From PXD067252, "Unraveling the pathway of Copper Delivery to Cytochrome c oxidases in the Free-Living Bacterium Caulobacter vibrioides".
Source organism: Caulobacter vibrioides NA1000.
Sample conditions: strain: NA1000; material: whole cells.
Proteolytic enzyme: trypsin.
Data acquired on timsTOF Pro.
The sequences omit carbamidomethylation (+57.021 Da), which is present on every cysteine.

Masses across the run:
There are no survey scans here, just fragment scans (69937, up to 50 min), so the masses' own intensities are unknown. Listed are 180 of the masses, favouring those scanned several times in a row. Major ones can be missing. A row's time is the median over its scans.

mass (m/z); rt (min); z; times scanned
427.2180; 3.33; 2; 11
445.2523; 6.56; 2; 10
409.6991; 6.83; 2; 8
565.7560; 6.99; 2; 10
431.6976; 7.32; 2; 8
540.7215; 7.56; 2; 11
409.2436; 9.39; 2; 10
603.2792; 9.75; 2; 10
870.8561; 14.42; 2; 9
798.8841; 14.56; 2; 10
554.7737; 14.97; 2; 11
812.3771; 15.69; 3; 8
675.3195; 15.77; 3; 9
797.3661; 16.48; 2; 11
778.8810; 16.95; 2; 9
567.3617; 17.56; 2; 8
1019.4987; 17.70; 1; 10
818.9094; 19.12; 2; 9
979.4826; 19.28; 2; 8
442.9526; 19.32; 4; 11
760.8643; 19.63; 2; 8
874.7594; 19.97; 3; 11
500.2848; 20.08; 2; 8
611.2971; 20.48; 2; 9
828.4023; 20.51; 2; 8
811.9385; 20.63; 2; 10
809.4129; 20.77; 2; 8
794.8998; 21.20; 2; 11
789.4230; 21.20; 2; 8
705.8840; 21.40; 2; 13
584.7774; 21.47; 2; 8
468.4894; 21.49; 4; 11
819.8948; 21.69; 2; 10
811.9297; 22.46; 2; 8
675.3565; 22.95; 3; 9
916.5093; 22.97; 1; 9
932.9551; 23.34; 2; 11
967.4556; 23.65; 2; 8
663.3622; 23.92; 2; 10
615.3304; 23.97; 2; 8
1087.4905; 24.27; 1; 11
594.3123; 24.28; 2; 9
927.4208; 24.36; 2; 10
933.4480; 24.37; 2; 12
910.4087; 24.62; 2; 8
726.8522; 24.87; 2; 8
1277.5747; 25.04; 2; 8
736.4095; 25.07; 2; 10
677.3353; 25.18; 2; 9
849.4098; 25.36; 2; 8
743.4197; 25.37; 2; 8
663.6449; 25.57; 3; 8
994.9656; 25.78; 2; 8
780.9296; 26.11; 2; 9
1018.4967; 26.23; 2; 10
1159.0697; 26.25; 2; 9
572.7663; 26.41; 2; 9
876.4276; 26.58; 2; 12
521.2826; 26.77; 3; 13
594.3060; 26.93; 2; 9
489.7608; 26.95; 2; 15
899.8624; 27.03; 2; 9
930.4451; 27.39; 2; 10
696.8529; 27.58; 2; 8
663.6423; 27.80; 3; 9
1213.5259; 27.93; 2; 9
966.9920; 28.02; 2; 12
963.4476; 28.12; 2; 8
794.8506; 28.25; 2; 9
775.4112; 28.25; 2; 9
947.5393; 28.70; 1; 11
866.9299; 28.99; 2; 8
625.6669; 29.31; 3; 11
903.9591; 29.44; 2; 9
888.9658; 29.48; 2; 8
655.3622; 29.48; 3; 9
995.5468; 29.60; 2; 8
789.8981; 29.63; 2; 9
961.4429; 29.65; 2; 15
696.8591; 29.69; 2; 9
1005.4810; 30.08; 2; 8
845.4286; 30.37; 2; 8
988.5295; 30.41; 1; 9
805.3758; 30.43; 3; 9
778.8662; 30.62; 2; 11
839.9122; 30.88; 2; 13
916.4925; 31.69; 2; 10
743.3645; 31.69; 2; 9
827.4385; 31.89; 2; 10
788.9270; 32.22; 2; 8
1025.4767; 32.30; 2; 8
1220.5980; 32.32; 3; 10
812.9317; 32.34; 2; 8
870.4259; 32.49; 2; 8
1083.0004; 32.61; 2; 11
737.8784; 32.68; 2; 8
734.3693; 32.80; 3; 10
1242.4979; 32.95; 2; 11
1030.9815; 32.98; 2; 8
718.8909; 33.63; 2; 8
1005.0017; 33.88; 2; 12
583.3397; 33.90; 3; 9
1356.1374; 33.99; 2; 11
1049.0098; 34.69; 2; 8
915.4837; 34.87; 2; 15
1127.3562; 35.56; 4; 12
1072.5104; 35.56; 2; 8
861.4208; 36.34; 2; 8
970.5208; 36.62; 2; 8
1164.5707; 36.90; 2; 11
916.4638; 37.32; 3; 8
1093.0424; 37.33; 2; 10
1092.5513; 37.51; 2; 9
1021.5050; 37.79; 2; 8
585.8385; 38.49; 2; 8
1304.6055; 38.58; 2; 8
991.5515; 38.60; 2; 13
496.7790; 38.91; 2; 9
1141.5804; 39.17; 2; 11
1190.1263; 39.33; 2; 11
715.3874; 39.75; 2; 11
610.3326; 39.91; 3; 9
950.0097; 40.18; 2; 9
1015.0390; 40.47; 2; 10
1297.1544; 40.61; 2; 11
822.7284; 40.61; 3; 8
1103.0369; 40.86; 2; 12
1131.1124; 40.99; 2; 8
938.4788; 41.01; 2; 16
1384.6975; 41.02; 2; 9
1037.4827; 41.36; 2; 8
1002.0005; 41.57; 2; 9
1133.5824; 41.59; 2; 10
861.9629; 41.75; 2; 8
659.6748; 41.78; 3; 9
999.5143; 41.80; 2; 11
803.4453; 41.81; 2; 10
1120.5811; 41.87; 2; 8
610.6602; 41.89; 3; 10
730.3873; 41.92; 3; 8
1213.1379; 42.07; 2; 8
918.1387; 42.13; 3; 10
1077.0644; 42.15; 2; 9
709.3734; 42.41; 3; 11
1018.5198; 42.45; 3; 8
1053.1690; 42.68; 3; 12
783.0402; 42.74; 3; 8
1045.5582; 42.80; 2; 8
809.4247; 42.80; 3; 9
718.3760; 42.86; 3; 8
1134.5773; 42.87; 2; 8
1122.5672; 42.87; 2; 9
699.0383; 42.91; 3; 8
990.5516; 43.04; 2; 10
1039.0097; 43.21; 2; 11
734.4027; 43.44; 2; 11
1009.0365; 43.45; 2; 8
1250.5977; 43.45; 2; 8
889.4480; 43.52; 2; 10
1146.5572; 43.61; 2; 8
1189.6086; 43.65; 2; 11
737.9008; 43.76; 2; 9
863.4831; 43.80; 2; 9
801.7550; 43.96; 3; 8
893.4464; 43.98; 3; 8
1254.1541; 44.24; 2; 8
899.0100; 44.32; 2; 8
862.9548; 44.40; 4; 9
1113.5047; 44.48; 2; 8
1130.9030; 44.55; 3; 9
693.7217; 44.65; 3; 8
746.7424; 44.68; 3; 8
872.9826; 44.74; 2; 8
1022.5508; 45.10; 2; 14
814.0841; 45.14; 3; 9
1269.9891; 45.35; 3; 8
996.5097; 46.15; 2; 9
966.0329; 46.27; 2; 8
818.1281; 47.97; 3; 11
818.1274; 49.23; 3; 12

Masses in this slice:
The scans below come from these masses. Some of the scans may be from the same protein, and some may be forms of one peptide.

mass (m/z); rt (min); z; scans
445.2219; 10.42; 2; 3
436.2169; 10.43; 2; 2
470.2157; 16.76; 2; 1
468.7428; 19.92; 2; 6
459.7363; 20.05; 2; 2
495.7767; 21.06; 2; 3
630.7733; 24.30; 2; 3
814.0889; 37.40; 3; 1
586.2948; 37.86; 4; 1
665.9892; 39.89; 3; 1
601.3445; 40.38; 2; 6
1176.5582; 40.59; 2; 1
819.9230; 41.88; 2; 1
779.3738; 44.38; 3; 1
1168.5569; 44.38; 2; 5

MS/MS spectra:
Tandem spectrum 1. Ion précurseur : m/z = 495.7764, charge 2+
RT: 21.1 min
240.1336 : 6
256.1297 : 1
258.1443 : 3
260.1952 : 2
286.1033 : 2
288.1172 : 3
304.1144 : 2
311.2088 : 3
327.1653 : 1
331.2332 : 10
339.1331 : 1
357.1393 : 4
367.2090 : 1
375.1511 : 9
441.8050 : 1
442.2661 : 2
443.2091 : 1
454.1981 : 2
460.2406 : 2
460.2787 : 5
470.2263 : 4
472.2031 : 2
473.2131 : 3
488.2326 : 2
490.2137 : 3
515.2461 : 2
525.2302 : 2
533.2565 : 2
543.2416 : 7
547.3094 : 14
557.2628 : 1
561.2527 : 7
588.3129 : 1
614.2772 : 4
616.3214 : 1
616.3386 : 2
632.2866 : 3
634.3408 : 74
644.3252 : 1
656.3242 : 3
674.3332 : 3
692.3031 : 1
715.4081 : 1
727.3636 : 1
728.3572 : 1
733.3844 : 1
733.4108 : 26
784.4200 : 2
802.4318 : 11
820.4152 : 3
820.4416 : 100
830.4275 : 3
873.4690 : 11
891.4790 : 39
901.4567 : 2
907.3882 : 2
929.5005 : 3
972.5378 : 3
Leading candidate: VASVSSEALK
ID confidence: 99%
Ion assignments: b3-H2O+ at 240.1336, b3+ at 258.1443, y2+ at 260.1952, internal SSE-H2O at 286.1033, internal SEA at 288.1172, internal SSE at 304.1144, y3+ at 331.2332, y7++ at 367.2090, internal SSEA at 375.1511, y4-H2O+ at 442.2661, y4+ at 460.2787, y5+ at 547.3094, y6+ at 634.3408, y7+ at 733.4108, y8-H2O+ at 802.4318, y8+ at 820.4416, y9-H2O+ at 873.4690, y9+ at 891.4790

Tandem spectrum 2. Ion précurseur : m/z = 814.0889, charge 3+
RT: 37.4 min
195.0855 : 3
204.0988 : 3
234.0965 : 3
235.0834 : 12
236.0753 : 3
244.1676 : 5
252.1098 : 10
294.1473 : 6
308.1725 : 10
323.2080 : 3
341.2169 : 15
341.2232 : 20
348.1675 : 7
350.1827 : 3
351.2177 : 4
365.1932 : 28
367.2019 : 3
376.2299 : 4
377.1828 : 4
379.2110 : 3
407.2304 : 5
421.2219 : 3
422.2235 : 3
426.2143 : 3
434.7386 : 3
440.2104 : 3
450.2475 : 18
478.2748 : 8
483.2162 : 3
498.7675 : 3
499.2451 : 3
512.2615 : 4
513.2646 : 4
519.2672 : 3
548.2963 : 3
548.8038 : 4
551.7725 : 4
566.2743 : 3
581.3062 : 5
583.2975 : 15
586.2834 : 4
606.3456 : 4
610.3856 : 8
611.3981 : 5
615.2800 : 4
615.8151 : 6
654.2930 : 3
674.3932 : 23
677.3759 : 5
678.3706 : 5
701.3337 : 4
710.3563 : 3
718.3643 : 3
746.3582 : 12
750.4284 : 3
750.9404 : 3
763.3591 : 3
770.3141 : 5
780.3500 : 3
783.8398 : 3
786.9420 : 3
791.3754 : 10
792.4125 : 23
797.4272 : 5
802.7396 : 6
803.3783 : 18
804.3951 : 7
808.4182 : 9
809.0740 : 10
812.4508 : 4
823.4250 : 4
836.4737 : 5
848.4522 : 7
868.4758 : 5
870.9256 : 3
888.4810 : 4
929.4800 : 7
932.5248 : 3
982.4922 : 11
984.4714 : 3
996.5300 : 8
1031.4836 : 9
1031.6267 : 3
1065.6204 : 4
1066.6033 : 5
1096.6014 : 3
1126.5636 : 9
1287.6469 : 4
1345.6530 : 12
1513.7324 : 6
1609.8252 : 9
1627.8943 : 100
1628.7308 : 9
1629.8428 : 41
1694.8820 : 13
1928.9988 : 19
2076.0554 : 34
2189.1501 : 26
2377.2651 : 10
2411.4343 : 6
Leading candidate: NHLFAYGLDASGVVQGHPVALM(ox)K
ID confidence: 99%
Ion assignments: b2-H2O+ at 234.0965, b2-NH3+ at 235.0834, b2+ at 252.1098, y2+ at 294.1473, b3-NH3+ at 348.1675, b3+ at 365.1932, y3+ at 407.2304, y8++ at 434.7386, y4+ at 478.2748, y9++ at 498.7675, b4+ at 512.2615, y10++ at 548.2963, b10++ at 551.7725, b5-NH3+ at 566.2743, b5+ at 583.2975, b11-H2O++ at 586.2834, b12-NH3++ at 615.2800, y6+ at 674.3932, a6+ at 718.3643, b6+ at 746.3582, b7+ at 803.3783, precursor-NH3+++ at 808.4182, y8+ at 868.4758, y18++ at 929.4800, y9-CH4SO+ at 932.5248, y9+ at 996.5300, b9+ at 1031.4836, b13+ at 1345.6530, y17+ at 1694.8820, y19+ at 1928.9988, y20+ at 2076.0554, y21+ at 2189.1501

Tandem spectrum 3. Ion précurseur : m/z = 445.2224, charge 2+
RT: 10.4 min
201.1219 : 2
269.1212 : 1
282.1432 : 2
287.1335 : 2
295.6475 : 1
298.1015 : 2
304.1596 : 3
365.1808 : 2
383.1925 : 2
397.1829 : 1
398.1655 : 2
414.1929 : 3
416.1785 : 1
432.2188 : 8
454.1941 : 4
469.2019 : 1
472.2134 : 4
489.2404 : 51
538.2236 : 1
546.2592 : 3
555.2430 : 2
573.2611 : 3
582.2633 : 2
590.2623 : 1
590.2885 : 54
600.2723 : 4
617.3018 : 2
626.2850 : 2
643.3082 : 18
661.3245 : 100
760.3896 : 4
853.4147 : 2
Leading candidate: EVATGQER
ID confidence: 99%
Ion assignments: a2+ at 201.1219, b3-H2O+ at 282.1432, y2-NH3+ at 287.1335, y5++ at 295.6475, y2+ at 304.1596, b4-H2O+ at 383.1925, internal TGQE at 416.1785, y3+ at 432.2188, y4-NH3+ at 472.2134, y4+ at 489.2404, y5-NH3+ at 573.2611, y5+ at 590.2885, y6-H2O+ at 643.3082, y6+ at 661.3245, y7+ at 760.3896

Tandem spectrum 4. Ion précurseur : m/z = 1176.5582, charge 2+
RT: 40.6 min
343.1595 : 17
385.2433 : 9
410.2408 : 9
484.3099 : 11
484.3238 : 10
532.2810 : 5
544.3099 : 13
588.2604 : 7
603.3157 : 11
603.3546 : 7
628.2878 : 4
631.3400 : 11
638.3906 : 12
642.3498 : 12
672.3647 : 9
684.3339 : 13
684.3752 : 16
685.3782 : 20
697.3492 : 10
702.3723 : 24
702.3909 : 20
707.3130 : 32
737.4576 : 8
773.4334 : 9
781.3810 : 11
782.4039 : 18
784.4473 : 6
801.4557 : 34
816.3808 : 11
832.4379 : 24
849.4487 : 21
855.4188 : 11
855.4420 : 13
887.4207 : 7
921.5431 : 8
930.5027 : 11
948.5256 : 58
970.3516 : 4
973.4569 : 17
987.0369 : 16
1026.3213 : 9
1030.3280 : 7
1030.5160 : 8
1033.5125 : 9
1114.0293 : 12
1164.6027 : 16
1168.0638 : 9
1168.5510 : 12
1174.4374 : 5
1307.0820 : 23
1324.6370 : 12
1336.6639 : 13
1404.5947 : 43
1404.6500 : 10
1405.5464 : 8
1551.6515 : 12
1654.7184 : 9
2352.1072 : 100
Leading candidate: TIVVAM(ox)AVFPDCPDLACTEAR
ID confidence: 90%
Ion assignments: b5+ at 484.3099, a6+ at 603.3546, b6+ at 631.3400, b7-CH4SO+ at 638.3906, b7-H2O+ at 684.3752, b7+ at 702.3909, y6+ at 707.3130, b8-CH4SO+ at 737.4576, b8+ at 801.4557, b9-H2O+ at 930.5027, b9+ at 948.5256, precursor-NH3++ at 1168.0638, y12+ at 1404.5947, y13+ at 1551.6515, precursor+ at 2352.1072

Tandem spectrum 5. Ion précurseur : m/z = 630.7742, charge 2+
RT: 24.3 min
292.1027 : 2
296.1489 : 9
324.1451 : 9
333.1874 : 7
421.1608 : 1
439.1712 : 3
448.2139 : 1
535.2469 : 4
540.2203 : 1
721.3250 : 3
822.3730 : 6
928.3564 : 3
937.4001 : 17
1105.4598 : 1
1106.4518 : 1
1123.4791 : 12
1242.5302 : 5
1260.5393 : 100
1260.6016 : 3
Leading candidate: HWDTWSDGTR
ID confidence: 99%
Ion assignments: a2+ at 296.1489, b2+ at 324.1451, y3+ at 333.1874, b3-H2O+ at 421.1608, b3+ at 439.1712, y4+ at 448.2139, y5+ at 535.2469, b4+ at 540.2203, y6+ at 721.3250, y7+ at 822.3730, b7+ at 928.3564, y8+ at 937.4001, y9-H2O+ at 1105.4598, y9-NH3+ at 1106.4518, y9+ at 1123.4791, precursor+ at 1260.5393

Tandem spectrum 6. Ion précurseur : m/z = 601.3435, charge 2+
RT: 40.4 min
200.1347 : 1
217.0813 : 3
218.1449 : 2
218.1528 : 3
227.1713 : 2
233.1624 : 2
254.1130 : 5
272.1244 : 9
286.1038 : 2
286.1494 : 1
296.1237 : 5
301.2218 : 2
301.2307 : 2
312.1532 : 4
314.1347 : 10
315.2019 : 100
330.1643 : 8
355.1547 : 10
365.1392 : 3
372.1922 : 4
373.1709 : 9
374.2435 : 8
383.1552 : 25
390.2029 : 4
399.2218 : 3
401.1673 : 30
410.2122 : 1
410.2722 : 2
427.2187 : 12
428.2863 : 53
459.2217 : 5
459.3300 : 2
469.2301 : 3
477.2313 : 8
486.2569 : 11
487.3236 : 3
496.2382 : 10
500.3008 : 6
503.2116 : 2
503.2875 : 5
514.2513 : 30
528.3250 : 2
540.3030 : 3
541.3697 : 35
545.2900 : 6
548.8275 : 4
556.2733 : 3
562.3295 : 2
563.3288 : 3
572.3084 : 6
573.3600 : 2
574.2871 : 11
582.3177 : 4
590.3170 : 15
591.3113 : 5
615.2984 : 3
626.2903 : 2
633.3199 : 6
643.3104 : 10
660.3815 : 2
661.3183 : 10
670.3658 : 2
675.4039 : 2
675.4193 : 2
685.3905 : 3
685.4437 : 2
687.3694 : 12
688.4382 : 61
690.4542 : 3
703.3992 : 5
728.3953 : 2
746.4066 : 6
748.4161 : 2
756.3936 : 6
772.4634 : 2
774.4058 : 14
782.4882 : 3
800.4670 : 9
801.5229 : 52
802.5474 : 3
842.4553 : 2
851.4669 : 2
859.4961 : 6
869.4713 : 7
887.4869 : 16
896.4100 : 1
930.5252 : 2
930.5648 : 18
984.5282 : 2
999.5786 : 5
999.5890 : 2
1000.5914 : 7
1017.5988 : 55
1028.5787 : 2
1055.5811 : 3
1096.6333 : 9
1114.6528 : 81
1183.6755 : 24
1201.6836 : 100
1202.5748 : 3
Leading candidate: SPSELFLLPAK
ID confidence: 99%
Ion assignments: internal SE at 217.0813, y2+ at 218.1528, b3-H2O+ at 254.1130, b3+ at 272.1244, internal PSE-H2O at 296.1237, internal SEL-H2O at 312.1532, internal PSE at 314.1347, y3+ at 315.2019, internal SEL at 330.1643, internal ELF-H2O at 372.1922, a4+ at 373.1709, internal LFL at 374.2435, b4-H2O+ at 383.1552, internal ELF at 390.2029, b4+ at 401.1673, internal PSEL at 427.2187, y4+ at 428.2863, internal SELF at 477.2313, a5+ at 486.2569, b5-H2O+ at 496.2382, y9-H2O++ at 500.3008, internal ELFL at 503.2875, b5+ at 514.2513, y5+ at 541.3697, y10-H2O++ at 548.8275, internal PSELF at 574.2871, a6+ at 633.3199, b6-H2O+ at 643.3104, b6+ at 661.3183, internal PSELFL at 687.3694, y6+ at 688.4382, a7+ at 746.4066, b7-H2O+ at 756.3936, b7+ at 774.4058, y7+ at 801.5229, a8+ at 859.4961, b8-H2O+ at 869.4713, b8+ at 887.4869, y8+ at 930.5648, y9-H2O+ at 999.5890, y9+ at 1017.5988, b10+ at 1055.5811, y10-H2O+ at 1096.6333, y10+ at 1114.6528, precursor+ at 1201.6836

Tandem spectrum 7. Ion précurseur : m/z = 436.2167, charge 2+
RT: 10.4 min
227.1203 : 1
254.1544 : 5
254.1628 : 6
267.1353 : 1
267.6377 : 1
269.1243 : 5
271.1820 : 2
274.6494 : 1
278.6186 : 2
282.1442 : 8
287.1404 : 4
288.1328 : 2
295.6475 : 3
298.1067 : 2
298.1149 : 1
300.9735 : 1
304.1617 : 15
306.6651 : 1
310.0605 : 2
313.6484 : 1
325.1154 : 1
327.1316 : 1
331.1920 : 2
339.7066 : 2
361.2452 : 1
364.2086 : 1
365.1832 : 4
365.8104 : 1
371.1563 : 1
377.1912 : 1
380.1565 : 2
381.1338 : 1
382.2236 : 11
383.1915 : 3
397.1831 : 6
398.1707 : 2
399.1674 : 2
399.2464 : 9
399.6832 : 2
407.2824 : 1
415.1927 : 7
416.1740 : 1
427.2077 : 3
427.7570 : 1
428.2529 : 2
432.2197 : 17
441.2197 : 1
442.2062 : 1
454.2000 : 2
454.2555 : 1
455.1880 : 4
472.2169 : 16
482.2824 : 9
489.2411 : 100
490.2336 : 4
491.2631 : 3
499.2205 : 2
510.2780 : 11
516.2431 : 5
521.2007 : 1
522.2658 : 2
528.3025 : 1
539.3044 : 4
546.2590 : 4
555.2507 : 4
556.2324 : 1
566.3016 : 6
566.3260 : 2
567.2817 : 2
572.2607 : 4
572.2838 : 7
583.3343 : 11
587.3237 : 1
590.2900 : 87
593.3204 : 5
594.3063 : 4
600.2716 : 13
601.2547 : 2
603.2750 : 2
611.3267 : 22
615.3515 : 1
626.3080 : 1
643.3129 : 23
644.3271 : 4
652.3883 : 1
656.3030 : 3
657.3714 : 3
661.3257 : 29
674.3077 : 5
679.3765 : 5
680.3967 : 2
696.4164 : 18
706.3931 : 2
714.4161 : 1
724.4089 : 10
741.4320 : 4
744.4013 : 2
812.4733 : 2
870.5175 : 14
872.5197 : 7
Against scan 3, this peptide measures about 18.01 Da lighter. Recurring here: that scan's y2+, y3+, y4+, y5+, y5++ and y6+.
Leading candidate: (pyro)-EVATGQER
ID confidence: 75%
Ion assignments: b3+ at 282.1442, y5++ at 295.6475, y2+ at 304.1617, b4-H2O+ at 365.1832, b4+ at 383.1915, y3-NH3+ at 415.1927, internal TGQE at 416.1740, precursor-H2O++ at 427.2077, y3+ at 432.2197, y4-NH3+ at 472.2169, y4+ at 489.2411, y5-H2O+ at 572.2838, y5+ at 590.2900, y6-H2O+ at 643.3129, y6+ at 661.3257

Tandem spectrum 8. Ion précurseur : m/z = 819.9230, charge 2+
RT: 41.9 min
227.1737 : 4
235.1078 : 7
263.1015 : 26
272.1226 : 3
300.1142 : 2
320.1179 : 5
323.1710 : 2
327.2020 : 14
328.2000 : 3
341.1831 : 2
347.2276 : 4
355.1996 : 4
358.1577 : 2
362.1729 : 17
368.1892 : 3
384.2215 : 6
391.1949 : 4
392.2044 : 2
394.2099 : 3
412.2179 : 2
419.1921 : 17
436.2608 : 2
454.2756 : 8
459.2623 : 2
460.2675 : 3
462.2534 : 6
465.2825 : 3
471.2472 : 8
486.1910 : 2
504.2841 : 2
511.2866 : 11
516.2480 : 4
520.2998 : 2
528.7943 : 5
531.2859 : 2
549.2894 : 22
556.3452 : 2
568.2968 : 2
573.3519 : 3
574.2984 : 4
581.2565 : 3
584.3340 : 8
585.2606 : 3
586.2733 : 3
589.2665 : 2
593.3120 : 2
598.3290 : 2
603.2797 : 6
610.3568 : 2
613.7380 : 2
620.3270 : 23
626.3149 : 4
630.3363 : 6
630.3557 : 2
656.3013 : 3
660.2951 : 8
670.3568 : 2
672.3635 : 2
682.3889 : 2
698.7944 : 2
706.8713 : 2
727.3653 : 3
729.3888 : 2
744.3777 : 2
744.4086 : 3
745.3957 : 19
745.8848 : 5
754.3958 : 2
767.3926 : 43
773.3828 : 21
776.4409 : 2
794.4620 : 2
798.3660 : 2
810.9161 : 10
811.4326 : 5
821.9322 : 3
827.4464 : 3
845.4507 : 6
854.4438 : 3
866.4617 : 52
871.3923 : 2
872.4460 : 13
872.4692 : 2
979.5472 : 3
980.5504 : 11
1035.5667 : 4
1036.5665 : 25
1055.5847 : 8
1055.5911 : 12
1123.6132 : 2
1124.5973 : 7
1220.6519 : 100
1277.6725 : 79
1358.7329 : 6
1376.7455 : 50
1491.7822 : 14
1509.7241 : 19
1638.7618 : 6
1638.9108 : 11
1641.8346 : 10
Leading candidate: FDVGPSGIVFASDSLK
ID confidence: 99%
Ion assignments: a2+ at 235.1078, b2+ at 263.1015, internal DVG at 272.1226, internal VGPS at 341.1831, y3+ at 347.2276, internal PSGI at 355.1996, b3+ at 362.1729, a4+ at 391.1949, b4+ at 419.1921, y4+ at 462.2534, b5+ at 516.2480, y5-H2O+ at 531.2859, y5+ at 549.2894, b6-H2O+ at 585.2606, b6+ at 603.2797, y6+ at 620.3270, y13-H2O++ at 630.3363, b7+ at 660.2951, y7+ at 767.3926, b8+ at 773.3828, precursor-H2O++ at 810.9161, b9-H2O+ at 854.4438, y8+ at 866.4617, b9+ at 872.4460, y9+ at 979.5472, y10+ at 1036.5665, y11+ at 1123.6132, y12+ at 1220.6519, y13+ at 1277.6725, y14-H2O+ at 1358.7329, y14+ at 1376.7455, y15+ at 1491.7822

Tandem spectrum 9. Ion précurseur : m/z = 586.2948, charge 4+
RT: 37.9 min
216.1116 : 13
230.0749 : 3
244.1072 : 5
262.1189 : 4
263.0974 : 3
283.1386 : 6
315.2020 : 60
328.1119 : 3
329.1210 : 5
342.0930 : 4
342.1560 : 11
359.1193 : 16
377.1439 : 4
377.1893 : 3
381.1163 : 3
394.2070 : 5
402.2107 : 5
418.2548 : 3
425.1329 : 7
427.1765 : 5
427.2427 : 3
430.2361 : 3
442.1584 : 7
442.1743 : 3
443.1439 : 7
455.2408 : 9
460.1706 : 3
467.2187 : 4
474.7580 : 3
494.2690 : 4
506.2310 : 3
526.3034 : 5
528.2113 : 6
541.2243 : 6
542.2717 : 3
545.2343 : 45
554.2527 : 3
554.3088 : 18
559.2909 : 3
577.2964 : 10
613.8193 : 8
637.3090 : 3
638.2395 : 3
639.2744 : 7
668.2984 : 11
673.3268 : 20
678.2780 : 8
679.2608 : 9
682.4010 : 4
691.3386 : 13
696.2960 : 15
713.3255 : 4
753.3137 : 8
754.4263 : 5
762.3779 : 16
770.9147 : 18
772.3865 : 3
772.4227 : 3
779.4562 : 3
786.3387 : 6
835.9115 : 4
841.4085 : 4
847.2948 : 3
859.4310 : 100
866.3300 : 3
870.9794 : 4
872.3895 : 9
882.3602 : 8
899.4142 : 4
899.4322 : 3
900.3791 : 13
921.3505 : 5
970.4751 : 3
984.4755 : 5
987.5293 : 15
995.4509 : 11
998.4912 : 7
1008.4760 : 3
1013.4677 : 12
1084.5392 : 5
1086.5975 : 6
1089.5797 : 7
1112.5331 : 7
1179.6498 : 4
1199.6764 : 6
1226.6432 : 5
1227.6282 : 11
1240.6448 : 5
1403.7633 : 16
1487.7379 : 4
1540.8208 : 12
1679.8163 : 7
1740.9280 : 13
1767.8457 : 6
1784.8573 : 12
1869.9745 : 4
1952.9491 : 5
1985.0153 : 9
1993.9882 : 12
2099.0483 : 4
Leading candidate: GWNDETVHGFLVKPANFDPAK
ID confidence: 99%
Ion assignments: a2+ at 216.1116, internal ND at 230.0749, b2+ at 244.1072, internal NF at 262.1189, internal PAN at 283.1386, y3+ at 315.2020, internal HGF at 342.1560, internal NDE at 359.1193, internal NFD at 377.1439, internal HGFL at 455.2408, y9++ at 494.2690, internal PANFD at 545.2343, y5-H2O+ at 559.2909, y5+ at 577.2964, y6-H2O+ at 673.3268, y6+ at 691.3386, y7+ at 762.3779, y14++ at 770.9147, y8-H2O+ at 841.4085, y8+ at 859.4310, y16++ at 870.9794, y9+ at 987.5293, y10+ at 1086.5975, y11+ at 1199.6764, y13+ at 1403.7633, y14+ at 1540.8208, y16+ at 1740.9280, y17+ at 1869.9745, y18+ at 1985.0153, y19+ at 2099.0483

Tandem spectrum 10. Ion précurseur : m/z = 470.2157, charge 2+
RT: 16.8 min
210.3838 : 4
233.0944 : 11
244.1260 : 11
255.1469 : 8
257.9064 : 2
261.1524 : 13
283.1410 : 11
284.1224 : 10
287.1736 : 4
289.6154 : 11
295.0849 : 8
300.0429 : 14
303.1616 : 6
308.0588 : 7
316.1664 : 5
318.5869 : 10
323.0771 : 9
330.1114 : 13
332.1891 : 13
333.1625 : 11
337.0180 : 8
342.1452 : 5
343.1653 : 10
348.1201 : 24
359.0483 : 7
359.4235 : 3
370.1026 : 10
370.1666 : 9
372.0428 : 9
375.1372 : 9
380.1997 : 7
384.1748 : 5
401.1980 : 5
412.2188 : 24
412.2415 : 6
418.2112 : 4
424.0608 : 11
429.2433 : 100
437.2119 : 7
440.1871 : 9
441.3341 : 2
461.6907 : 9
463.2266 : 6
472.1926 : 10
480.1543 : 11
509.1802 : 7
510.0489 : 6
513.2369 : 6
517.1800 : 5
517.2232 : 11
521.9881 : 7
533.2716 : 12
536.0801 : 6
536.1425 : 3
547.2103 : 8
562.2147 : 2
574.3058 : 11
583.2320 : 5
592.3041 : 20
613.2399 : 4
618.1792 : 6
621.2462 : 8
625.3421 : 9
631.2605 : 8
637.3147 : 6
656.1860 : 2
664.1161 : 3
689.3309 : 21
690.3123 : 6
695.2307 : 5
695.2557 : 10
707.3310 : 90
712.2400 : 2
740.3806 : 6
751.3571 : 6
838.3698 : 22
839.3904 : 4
Leading candidate: TMDYPANK
ID confidence: 99%
Ion assignments: b2+ at 233.0944, y2-NH3+ at 244.1260, y2+ at 261.1524, b3-H2O+ at 330.1114, y3+ at 332.1891, b3+ at 348.1201, y4-NH3+ at 412.2188, y4+ at 429.2433, y5+ at 592.3041, y6+ at 707.3310, y7+ at 838.3698

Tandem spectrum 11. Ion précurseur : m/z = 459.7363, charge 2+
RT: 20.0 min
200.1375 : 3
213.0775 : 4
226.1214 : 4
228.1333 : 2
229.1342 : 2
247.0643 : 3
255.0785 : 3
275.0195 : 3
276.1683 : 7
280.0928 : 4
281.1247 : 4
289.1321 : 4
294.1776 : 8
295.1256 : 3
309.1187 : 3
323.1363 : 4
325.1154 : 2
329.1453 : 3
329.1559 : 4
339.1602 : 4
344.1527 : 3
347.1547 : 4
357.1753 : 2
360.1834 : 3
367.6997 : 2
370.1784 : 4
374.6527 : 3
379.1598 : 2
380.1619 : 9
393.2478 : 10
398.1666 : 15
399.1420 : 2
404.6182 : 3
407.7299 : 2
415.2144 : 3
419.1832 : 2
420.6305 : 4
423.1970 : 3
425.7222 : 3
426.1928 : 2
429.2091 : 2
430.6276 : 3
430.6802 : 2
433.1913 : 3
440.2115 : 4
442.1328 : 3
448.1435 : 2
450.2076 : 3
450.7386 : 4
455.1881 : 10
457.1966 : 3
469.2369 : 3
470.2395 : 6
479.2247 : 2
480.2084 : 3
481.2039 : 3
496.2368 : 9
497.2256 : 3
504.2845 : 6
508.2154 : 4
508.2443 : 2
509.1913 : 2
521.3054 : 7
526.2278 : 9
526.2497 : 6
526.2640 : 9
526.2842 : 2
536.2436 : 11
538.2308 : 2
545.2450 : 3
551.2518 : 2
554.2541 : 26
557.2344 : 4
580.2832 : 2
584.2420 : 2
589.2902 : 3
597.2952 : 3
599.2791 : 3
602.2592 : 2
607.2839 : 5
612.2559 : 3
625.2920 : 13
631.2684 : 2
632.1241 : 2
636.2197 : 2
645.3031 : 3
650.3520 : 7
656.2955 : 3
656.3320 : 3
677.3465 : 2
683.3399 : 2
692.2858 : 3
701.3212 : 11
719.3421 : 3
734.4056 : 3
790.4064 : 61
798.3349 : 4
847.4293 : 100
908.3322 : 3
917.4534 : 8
Leading candidate: AGGT(-h2o)EQVFK
ID confidence: 85%
Ion assignments: internal QV-CO at 200.1375, internal QV at 228.1333, y2-H2O+ at 276.1683, y2+ at 294.1776, internal EQV at 357.1753, y3+ at 393.2478, b5+ at 398.1666, y8-H2O++ at 415.2144, internal T(-h2o)EQV at 440.2115, y4-NH3+ at 504.2845, b6-H2O+ at 508.2154, b6-NH3+ at 509.1913, y4+ at 521.3054, b6+ at 526.2278, a7+ at 597.2952, b7-H2O+ at 607.2839, b7+ at 625.2920, y5+ at 650.3520, y7+ at 790.4064, y8+ at 847.4293

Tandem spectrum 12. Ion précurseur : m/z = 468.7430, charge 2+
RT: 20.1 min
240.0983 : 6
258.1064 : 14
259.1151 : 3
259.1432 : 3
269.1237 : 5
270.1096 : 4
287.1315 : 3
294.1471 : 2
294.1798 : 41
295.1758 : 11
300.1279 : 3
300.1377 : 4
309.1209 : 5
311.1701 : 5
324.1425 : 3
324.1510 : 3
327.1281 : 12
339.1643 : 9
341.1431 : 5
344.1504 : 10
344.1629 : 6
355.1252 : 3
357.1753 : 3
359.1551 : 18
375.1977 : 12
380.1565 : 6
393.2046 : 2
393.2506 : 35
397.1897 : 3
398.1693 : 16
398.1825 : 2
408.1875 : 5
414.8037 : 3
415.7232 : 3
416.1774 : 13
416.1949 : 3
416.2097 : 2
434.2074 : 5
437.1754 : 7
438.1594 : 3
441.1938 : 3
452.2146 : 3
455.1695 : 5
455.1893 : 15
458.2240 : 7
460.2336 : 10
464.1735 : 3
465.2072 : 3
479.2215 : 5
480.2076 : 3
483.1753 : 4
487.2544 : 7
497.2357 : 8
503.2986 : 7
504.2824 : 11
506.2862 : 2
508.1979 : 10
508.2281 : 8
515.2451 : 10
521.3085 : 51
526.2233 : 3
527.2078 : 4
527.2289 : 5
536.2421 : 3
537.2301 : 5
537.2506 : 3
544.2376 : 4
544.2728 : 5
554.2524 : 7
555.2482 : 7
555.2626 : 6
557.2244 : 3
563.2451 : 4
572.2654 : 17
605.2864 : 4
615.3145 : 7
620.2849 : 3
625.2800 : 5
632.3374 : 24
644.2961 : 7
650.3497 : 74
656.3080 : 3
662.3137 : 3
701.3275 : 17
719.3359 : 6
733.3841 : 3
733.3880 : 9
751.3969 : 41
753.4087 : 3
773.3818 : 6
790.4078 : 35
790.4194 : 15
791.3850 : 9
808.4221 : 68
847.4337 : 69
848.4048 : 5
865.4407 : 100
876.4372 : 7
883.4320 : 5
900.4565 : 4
Against scan 11, the neutral mass is about 18.01 Da heavier. Shared peaks include scan 11's y2+, y3+, y4+ and y5+. Moved by the same mass: scan 11's b5+ to 416.1774, b6+ to 544.2376, y7+ to 808.4221, y8+ to 865.4407.
Leading candidate: AGGTEQVFK
ID confidence: 99%
Ion assignments: internal EQ-H2O at 240.0983, internal EQ at 258.1064, b4-H2O+ at 269.1237, b4+ at 287.1315, y2+ at 294.1798, internal EQV-H2O at 339.1643, internal TEQ-H2O at 341.1431, internal EQV at 357.1753, internal TEQ at 359.1551, y3+ at 393.2506, b5-H2O+ at 398.1693, b5+ at 416.1774, internal TEQV at 458.2240, precursor-NH3++ at 460.2336, y4-H2O+ at 503.2986, y4-NH3+ at 504.2824, y4+ at 521.3085, b6-H2O+ at 526.2233, b6-NH3+ at 527.2078, b6+ at 544.2376, y5-H2O+ at 632.3374, y5+ at 650.3497, y6-H2O+ at 733.3880, y6+ at 751.3969, y7-H2O+ at 790.4078, y7-NH3+ at 791.3850, y7+ at 808.4221, y8-H2O+ at 847.4337, y8-NH3+ at 848.4048, y8+ at 865.4407

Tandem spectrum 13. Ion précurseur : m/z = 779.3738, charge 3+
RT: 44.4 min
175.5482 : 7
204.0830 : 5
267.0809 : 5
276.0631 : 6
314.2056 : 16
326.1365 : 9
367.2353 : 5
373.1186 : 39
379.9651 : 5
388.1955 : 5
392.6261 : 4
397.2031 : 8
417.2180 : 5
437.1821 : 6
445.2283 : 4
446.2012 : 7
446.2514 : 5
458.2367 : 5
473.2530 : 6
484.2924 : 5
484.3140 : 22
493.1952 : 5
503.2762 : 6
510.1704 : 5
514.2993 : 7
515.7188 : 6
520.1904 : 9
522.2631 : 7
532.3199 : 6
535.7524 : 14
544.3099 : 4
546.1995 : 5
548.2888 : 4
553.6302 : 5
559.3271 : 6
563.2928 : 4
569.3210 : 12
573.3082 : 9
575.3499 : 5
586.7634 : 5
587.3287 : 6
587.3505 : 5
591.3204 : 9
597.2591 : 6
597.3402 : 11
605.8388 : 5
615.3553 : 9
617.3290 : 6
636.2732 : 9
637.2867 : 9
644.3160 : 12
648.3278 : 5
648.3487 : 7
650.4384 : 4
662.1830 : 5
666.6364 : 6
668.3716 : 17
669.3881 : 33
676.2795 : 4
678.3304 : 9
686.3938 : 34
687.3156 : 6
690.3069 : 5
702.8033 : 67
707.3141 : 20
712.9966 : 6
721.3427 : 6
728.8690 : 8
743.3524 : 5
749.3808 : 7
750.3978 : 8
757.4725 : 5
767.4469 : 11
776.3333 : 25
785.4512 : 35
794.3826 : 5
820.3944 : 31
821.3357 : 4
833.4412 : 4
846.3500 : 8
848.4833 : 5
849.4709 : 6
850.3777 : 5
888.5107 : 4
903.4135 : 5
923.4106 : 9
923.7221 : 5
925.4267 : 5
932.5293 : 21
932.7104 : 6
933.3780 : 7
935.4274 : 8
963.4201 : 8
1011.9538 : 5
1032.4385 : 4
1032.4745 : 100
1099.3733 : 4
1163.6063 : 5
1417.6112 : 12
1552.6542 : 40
Compared with scan 4, the neutral mass is about 16.00 Da lighter. Shared peaks include scan 4's b5+ and y6+. Shifted by that mass: that scan's b7+ to 686.3938, b8+ to 785.4512, b9+ to 932.5293.
Leading candidate: TIVVAMAVFPDCPDLACTEAR
ID confidence: 99%
Ion assignments: internal DC at 276.0631, b3+ at 314.2056, internal PDC at 373.1186, y4-H2O+ at 458.2367, b5+ at 484.3140, internal FPDC at 520.1904, b6-H2O+ at 597.3402, b6+ at 615.3553, y5+ at 636.2732, b7-H2O+ at 668.3716, b7+ at 686.3938, y12++ at 702.8033, y6+ at 707.3141, b8-H2O+ at 767.4469, y13++ at 776.3333, b8+ at 785.4512, y7+ at 820.3944, b9+ at 932.5293, y8+ at 935.4274, y18++ at 1011.9538, y9+ at 1032.4745

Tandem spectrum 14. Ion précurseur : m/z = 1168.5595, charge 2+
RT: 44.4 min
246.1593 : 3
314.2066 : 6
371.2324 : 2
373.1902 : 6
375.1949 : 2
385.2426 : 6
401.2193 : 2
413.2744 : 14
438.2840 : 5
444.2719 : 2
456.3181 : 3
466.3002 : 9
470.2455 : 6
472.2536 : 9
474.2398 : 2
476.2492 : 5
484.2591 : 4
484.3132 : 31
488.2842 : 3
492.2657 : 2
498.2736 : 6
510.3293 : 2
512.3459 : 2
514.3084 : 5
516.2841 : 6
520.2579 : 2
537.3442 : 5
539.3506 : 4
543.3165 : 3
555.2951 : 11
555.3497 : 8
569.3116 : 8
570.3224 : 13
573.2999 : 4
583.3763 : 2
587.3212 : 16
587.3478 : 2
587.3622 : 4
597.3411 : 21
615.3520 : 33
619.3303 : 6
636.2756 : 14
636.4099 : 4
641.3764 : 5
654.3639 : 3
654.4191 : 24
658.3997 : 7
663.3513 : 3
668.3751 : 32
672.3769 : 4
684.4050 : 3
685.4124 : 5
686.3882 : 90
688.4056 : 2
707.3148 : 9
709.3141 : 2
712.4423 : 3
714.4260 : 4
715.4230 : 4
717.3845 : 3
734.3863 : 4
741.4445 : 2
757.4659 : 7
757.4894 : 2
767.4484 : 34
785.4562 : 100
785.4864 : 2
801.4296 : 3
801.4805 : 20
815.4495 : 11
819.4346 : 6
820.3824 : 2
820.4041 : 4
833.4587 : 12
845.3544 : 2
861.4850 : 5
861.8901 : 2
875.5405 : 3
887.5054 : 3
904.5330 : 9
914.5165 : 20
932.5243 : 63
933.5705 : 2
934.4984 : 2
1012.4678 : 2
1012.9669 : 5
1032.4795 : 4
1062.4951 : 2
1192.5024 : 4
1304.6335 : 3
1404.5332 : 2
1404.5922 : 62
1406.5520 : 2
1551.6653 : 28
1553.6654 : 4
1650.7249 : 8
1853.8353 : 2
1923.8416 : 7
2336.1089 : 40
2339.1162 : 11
The same neutral mass as scan 13, in a different charge state and at about the same time. Shared peaks include scan 13's b6+, b7+, b8+, b9+, y5+, y6+, y7+ and y9+.
Leading candidate: TIVVAMAVFPDCPDLACTEAR
ID confidence: 99%
Ion assignments: y2+ at 246.1593, b3+ at 314.2066, internal VAMA at 373.1902, y3+ at 375.1949, internal VVAM at 401.2193, b4+ at 413.2744, a5+ at 456.3181, b5-H2O+ at 466.3002, y4+ at 476.2492, b5+ at 484.3132, a6+ at 587.3622, b6-H2O+ at 597.3411, b6+ at 615.3520, y5+ at 636.2756, a7+ at 658.3997, b7-H2O+ at 668.3751, b7+ at 686.3882, y6+ at 707.3148, a8+ at 757.4659, b8-H2O+ at 767.4484, b8+ at 785.4562, y7+ at 820.4041, a9+ at 904.5330, b9-H2O+ at 914.5165, b9+ at 932.5243, y9+ at 1032.4795, y10+ at 1192.5024, b12+ at 1304.6335, y12+ at 1404.5922, y13+ at 1551.6653, y14+ at 1650.7249, y17+ at 1923.8416, precursor+ at 2336.1089

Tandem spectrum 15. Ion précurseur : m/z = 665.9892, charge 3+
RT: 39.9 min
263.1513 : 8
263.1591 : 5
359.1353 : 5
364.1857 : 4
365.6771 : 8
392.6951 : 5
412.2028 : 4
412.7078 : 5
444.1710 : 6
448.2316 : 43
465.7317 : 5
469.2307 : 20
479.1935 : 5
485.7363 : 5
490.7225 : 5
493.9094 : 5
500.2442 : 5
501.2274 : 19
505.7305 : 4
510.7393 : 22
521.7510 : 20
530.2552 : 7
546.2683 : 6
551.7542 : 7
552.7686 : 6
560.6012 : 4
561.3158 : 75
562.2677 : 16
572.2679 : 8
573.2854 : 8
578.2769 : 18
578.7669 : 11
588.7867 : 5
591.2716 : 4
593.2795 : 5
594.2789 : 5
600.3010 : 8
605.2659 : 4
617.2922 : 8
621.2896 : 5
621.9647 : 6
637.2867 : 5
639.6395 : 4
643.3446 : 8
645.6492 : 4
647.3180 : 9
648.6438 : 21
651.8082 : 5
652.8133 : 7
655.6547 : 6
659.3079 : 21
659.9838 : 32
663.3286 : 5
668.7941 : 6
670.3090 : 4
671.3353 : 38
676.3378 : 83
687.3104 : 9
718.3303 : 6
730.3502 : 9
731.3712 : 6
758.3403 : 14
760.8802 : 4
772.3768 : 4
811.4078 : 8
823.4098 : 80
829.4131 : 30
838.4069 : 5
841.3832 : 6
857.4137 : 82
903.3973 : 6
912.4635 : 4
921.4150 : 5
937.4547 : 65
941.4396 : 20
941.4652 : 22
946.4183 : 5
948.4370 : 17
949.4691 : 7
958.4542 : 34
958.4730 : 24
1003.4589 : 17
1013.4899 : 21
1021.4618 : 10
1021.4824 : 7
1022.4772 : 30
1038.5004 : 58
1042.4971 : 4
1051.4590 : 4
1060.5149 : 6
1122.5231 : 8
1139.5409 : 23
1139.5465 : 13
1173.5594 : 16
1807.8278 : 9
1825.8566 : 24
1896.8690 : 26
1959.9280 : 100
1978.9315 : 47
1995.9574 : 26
Leading candidate: VAGKDEAWTTNFDIWSR
ID confidence: 99%
Ion assignments: y6++ at 412.2028, y3+ at 448.2316, y7++ at 469.2307, y8-H2O++ at 510.7393, b10-NH3++ at 521.7510, b10++ at 530.2552, y4+ at 561.3158, internal FDIW at 562.2677, b11-H2O++ at 578.2769, b11-NH3++ at 578.7669, b6+ at 600.3010, a7+ at 643.3446, b12-H2O++ at 651.8082, y5-NH3+ at 659.3079, precursor-H2O+++ at 659.9838, y10++ at 663.3286, b7+ at 671.3353, y5+ at 676.3378, b13++ at 718.3303, y6+ at 823.4098, b8+ at 857.4137, y7+ at 937.4547, b9-NH3+ at 941.4396, b9+ at 958.4542, y8-NH3+ at 1021.4824, y8+ at 1038.5004, b10-NH3+ at 1042.4971, y9-NH3+ at 1122.5231, y9+ at 1139.5465, b11+ at 1173.5594, y15-H2O+ at 1807.8278, y15+ at 1825.8566, y16+ at 1896.8690, precursor+ at 1995.9574

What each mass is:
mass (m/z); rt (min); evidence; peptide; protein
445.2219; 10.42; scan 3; EVATGQER; Acylamino-acid-releasing enzyme (A0A0H3C9P9)
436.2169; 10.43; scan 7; (pyro)-EVATGQER (uncertain); Acylamino-acid-releasing enzyme (A0A0H3C9P9), if the peptide is right
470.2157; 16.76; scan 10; TMDYPANK; Acylamino-acid-releasing enzyme (A0A0H3C9P9)
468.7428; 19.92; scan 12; AGGTEQVFK; Acylamino-acid-releasing enzyme (A0A0H3C9P9)
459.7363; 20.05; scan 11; AGGT(-h2o)EQVFK; Acylamino-acid-releasing enzyme (A0A0H3C9P9)
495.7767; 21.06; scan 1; VASVSSEALK; Acylamino-acid-releasing enzyme (A0A0H3C9P9)
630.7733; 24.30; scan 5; HWDTWSDGTR; Acylamino-acid-releasing enzyme (A0A0H3C9P9)
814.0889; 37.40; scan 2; NHLFAYGLDASGVVQGHPVALM(ox)K; Acylamino-acid-releasing enzyme (A0A0H3C9P9)
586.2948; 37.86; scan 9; GWNDETVHGFLVKPANFDPAK; Acylamino-acid-releasing enzyme (A0A0H3C9P9)
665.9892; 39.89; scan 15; VAGKDEAWTTNFDIWSR; Acylamino-acid-releasing enzyme (A0A0H3C9P9)
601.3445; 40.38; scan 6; SPSELFLLPAK; Acylamino-acid-releasing enzyme (A0A0H3C9P9)
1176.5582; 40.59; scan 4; TIVVAM(ox)AVFPDCPDLACTEAR; Acylamino-acid-releasing enzyme (A0A0H3C9P9)
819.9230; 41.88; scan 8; FDVGPSGIVFASDSLK; Acylamino-acid-releasing enzyme (A0A0H3C9P9)
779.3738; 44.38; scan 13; TIVVAMAVFPDCPDLACTEAR; Acylamino-acid-releasing enzyme (A0A0H3C9P9)
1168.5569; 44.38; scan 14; TIVVAMAVFPDCPDLACTEAR; Acylamino-acid-releasing enzyme (A0A0H3C9P9)

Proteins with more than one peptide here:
- Scans 1, 2, 3, 4, 5, 6, 8, 9, 10, 11, 12, 13, 14 and 15: 11 peptides of Acylamino-acid-releasing enzyme (CCNA_02065, A0A0H3C9P9). These scans cover residues 66-73, 118-126, 155-175, 196-228, 259-275, 327-334, 390-416, 422-431 and 445-465 of its 700 residues. Scan 7 may belong here too.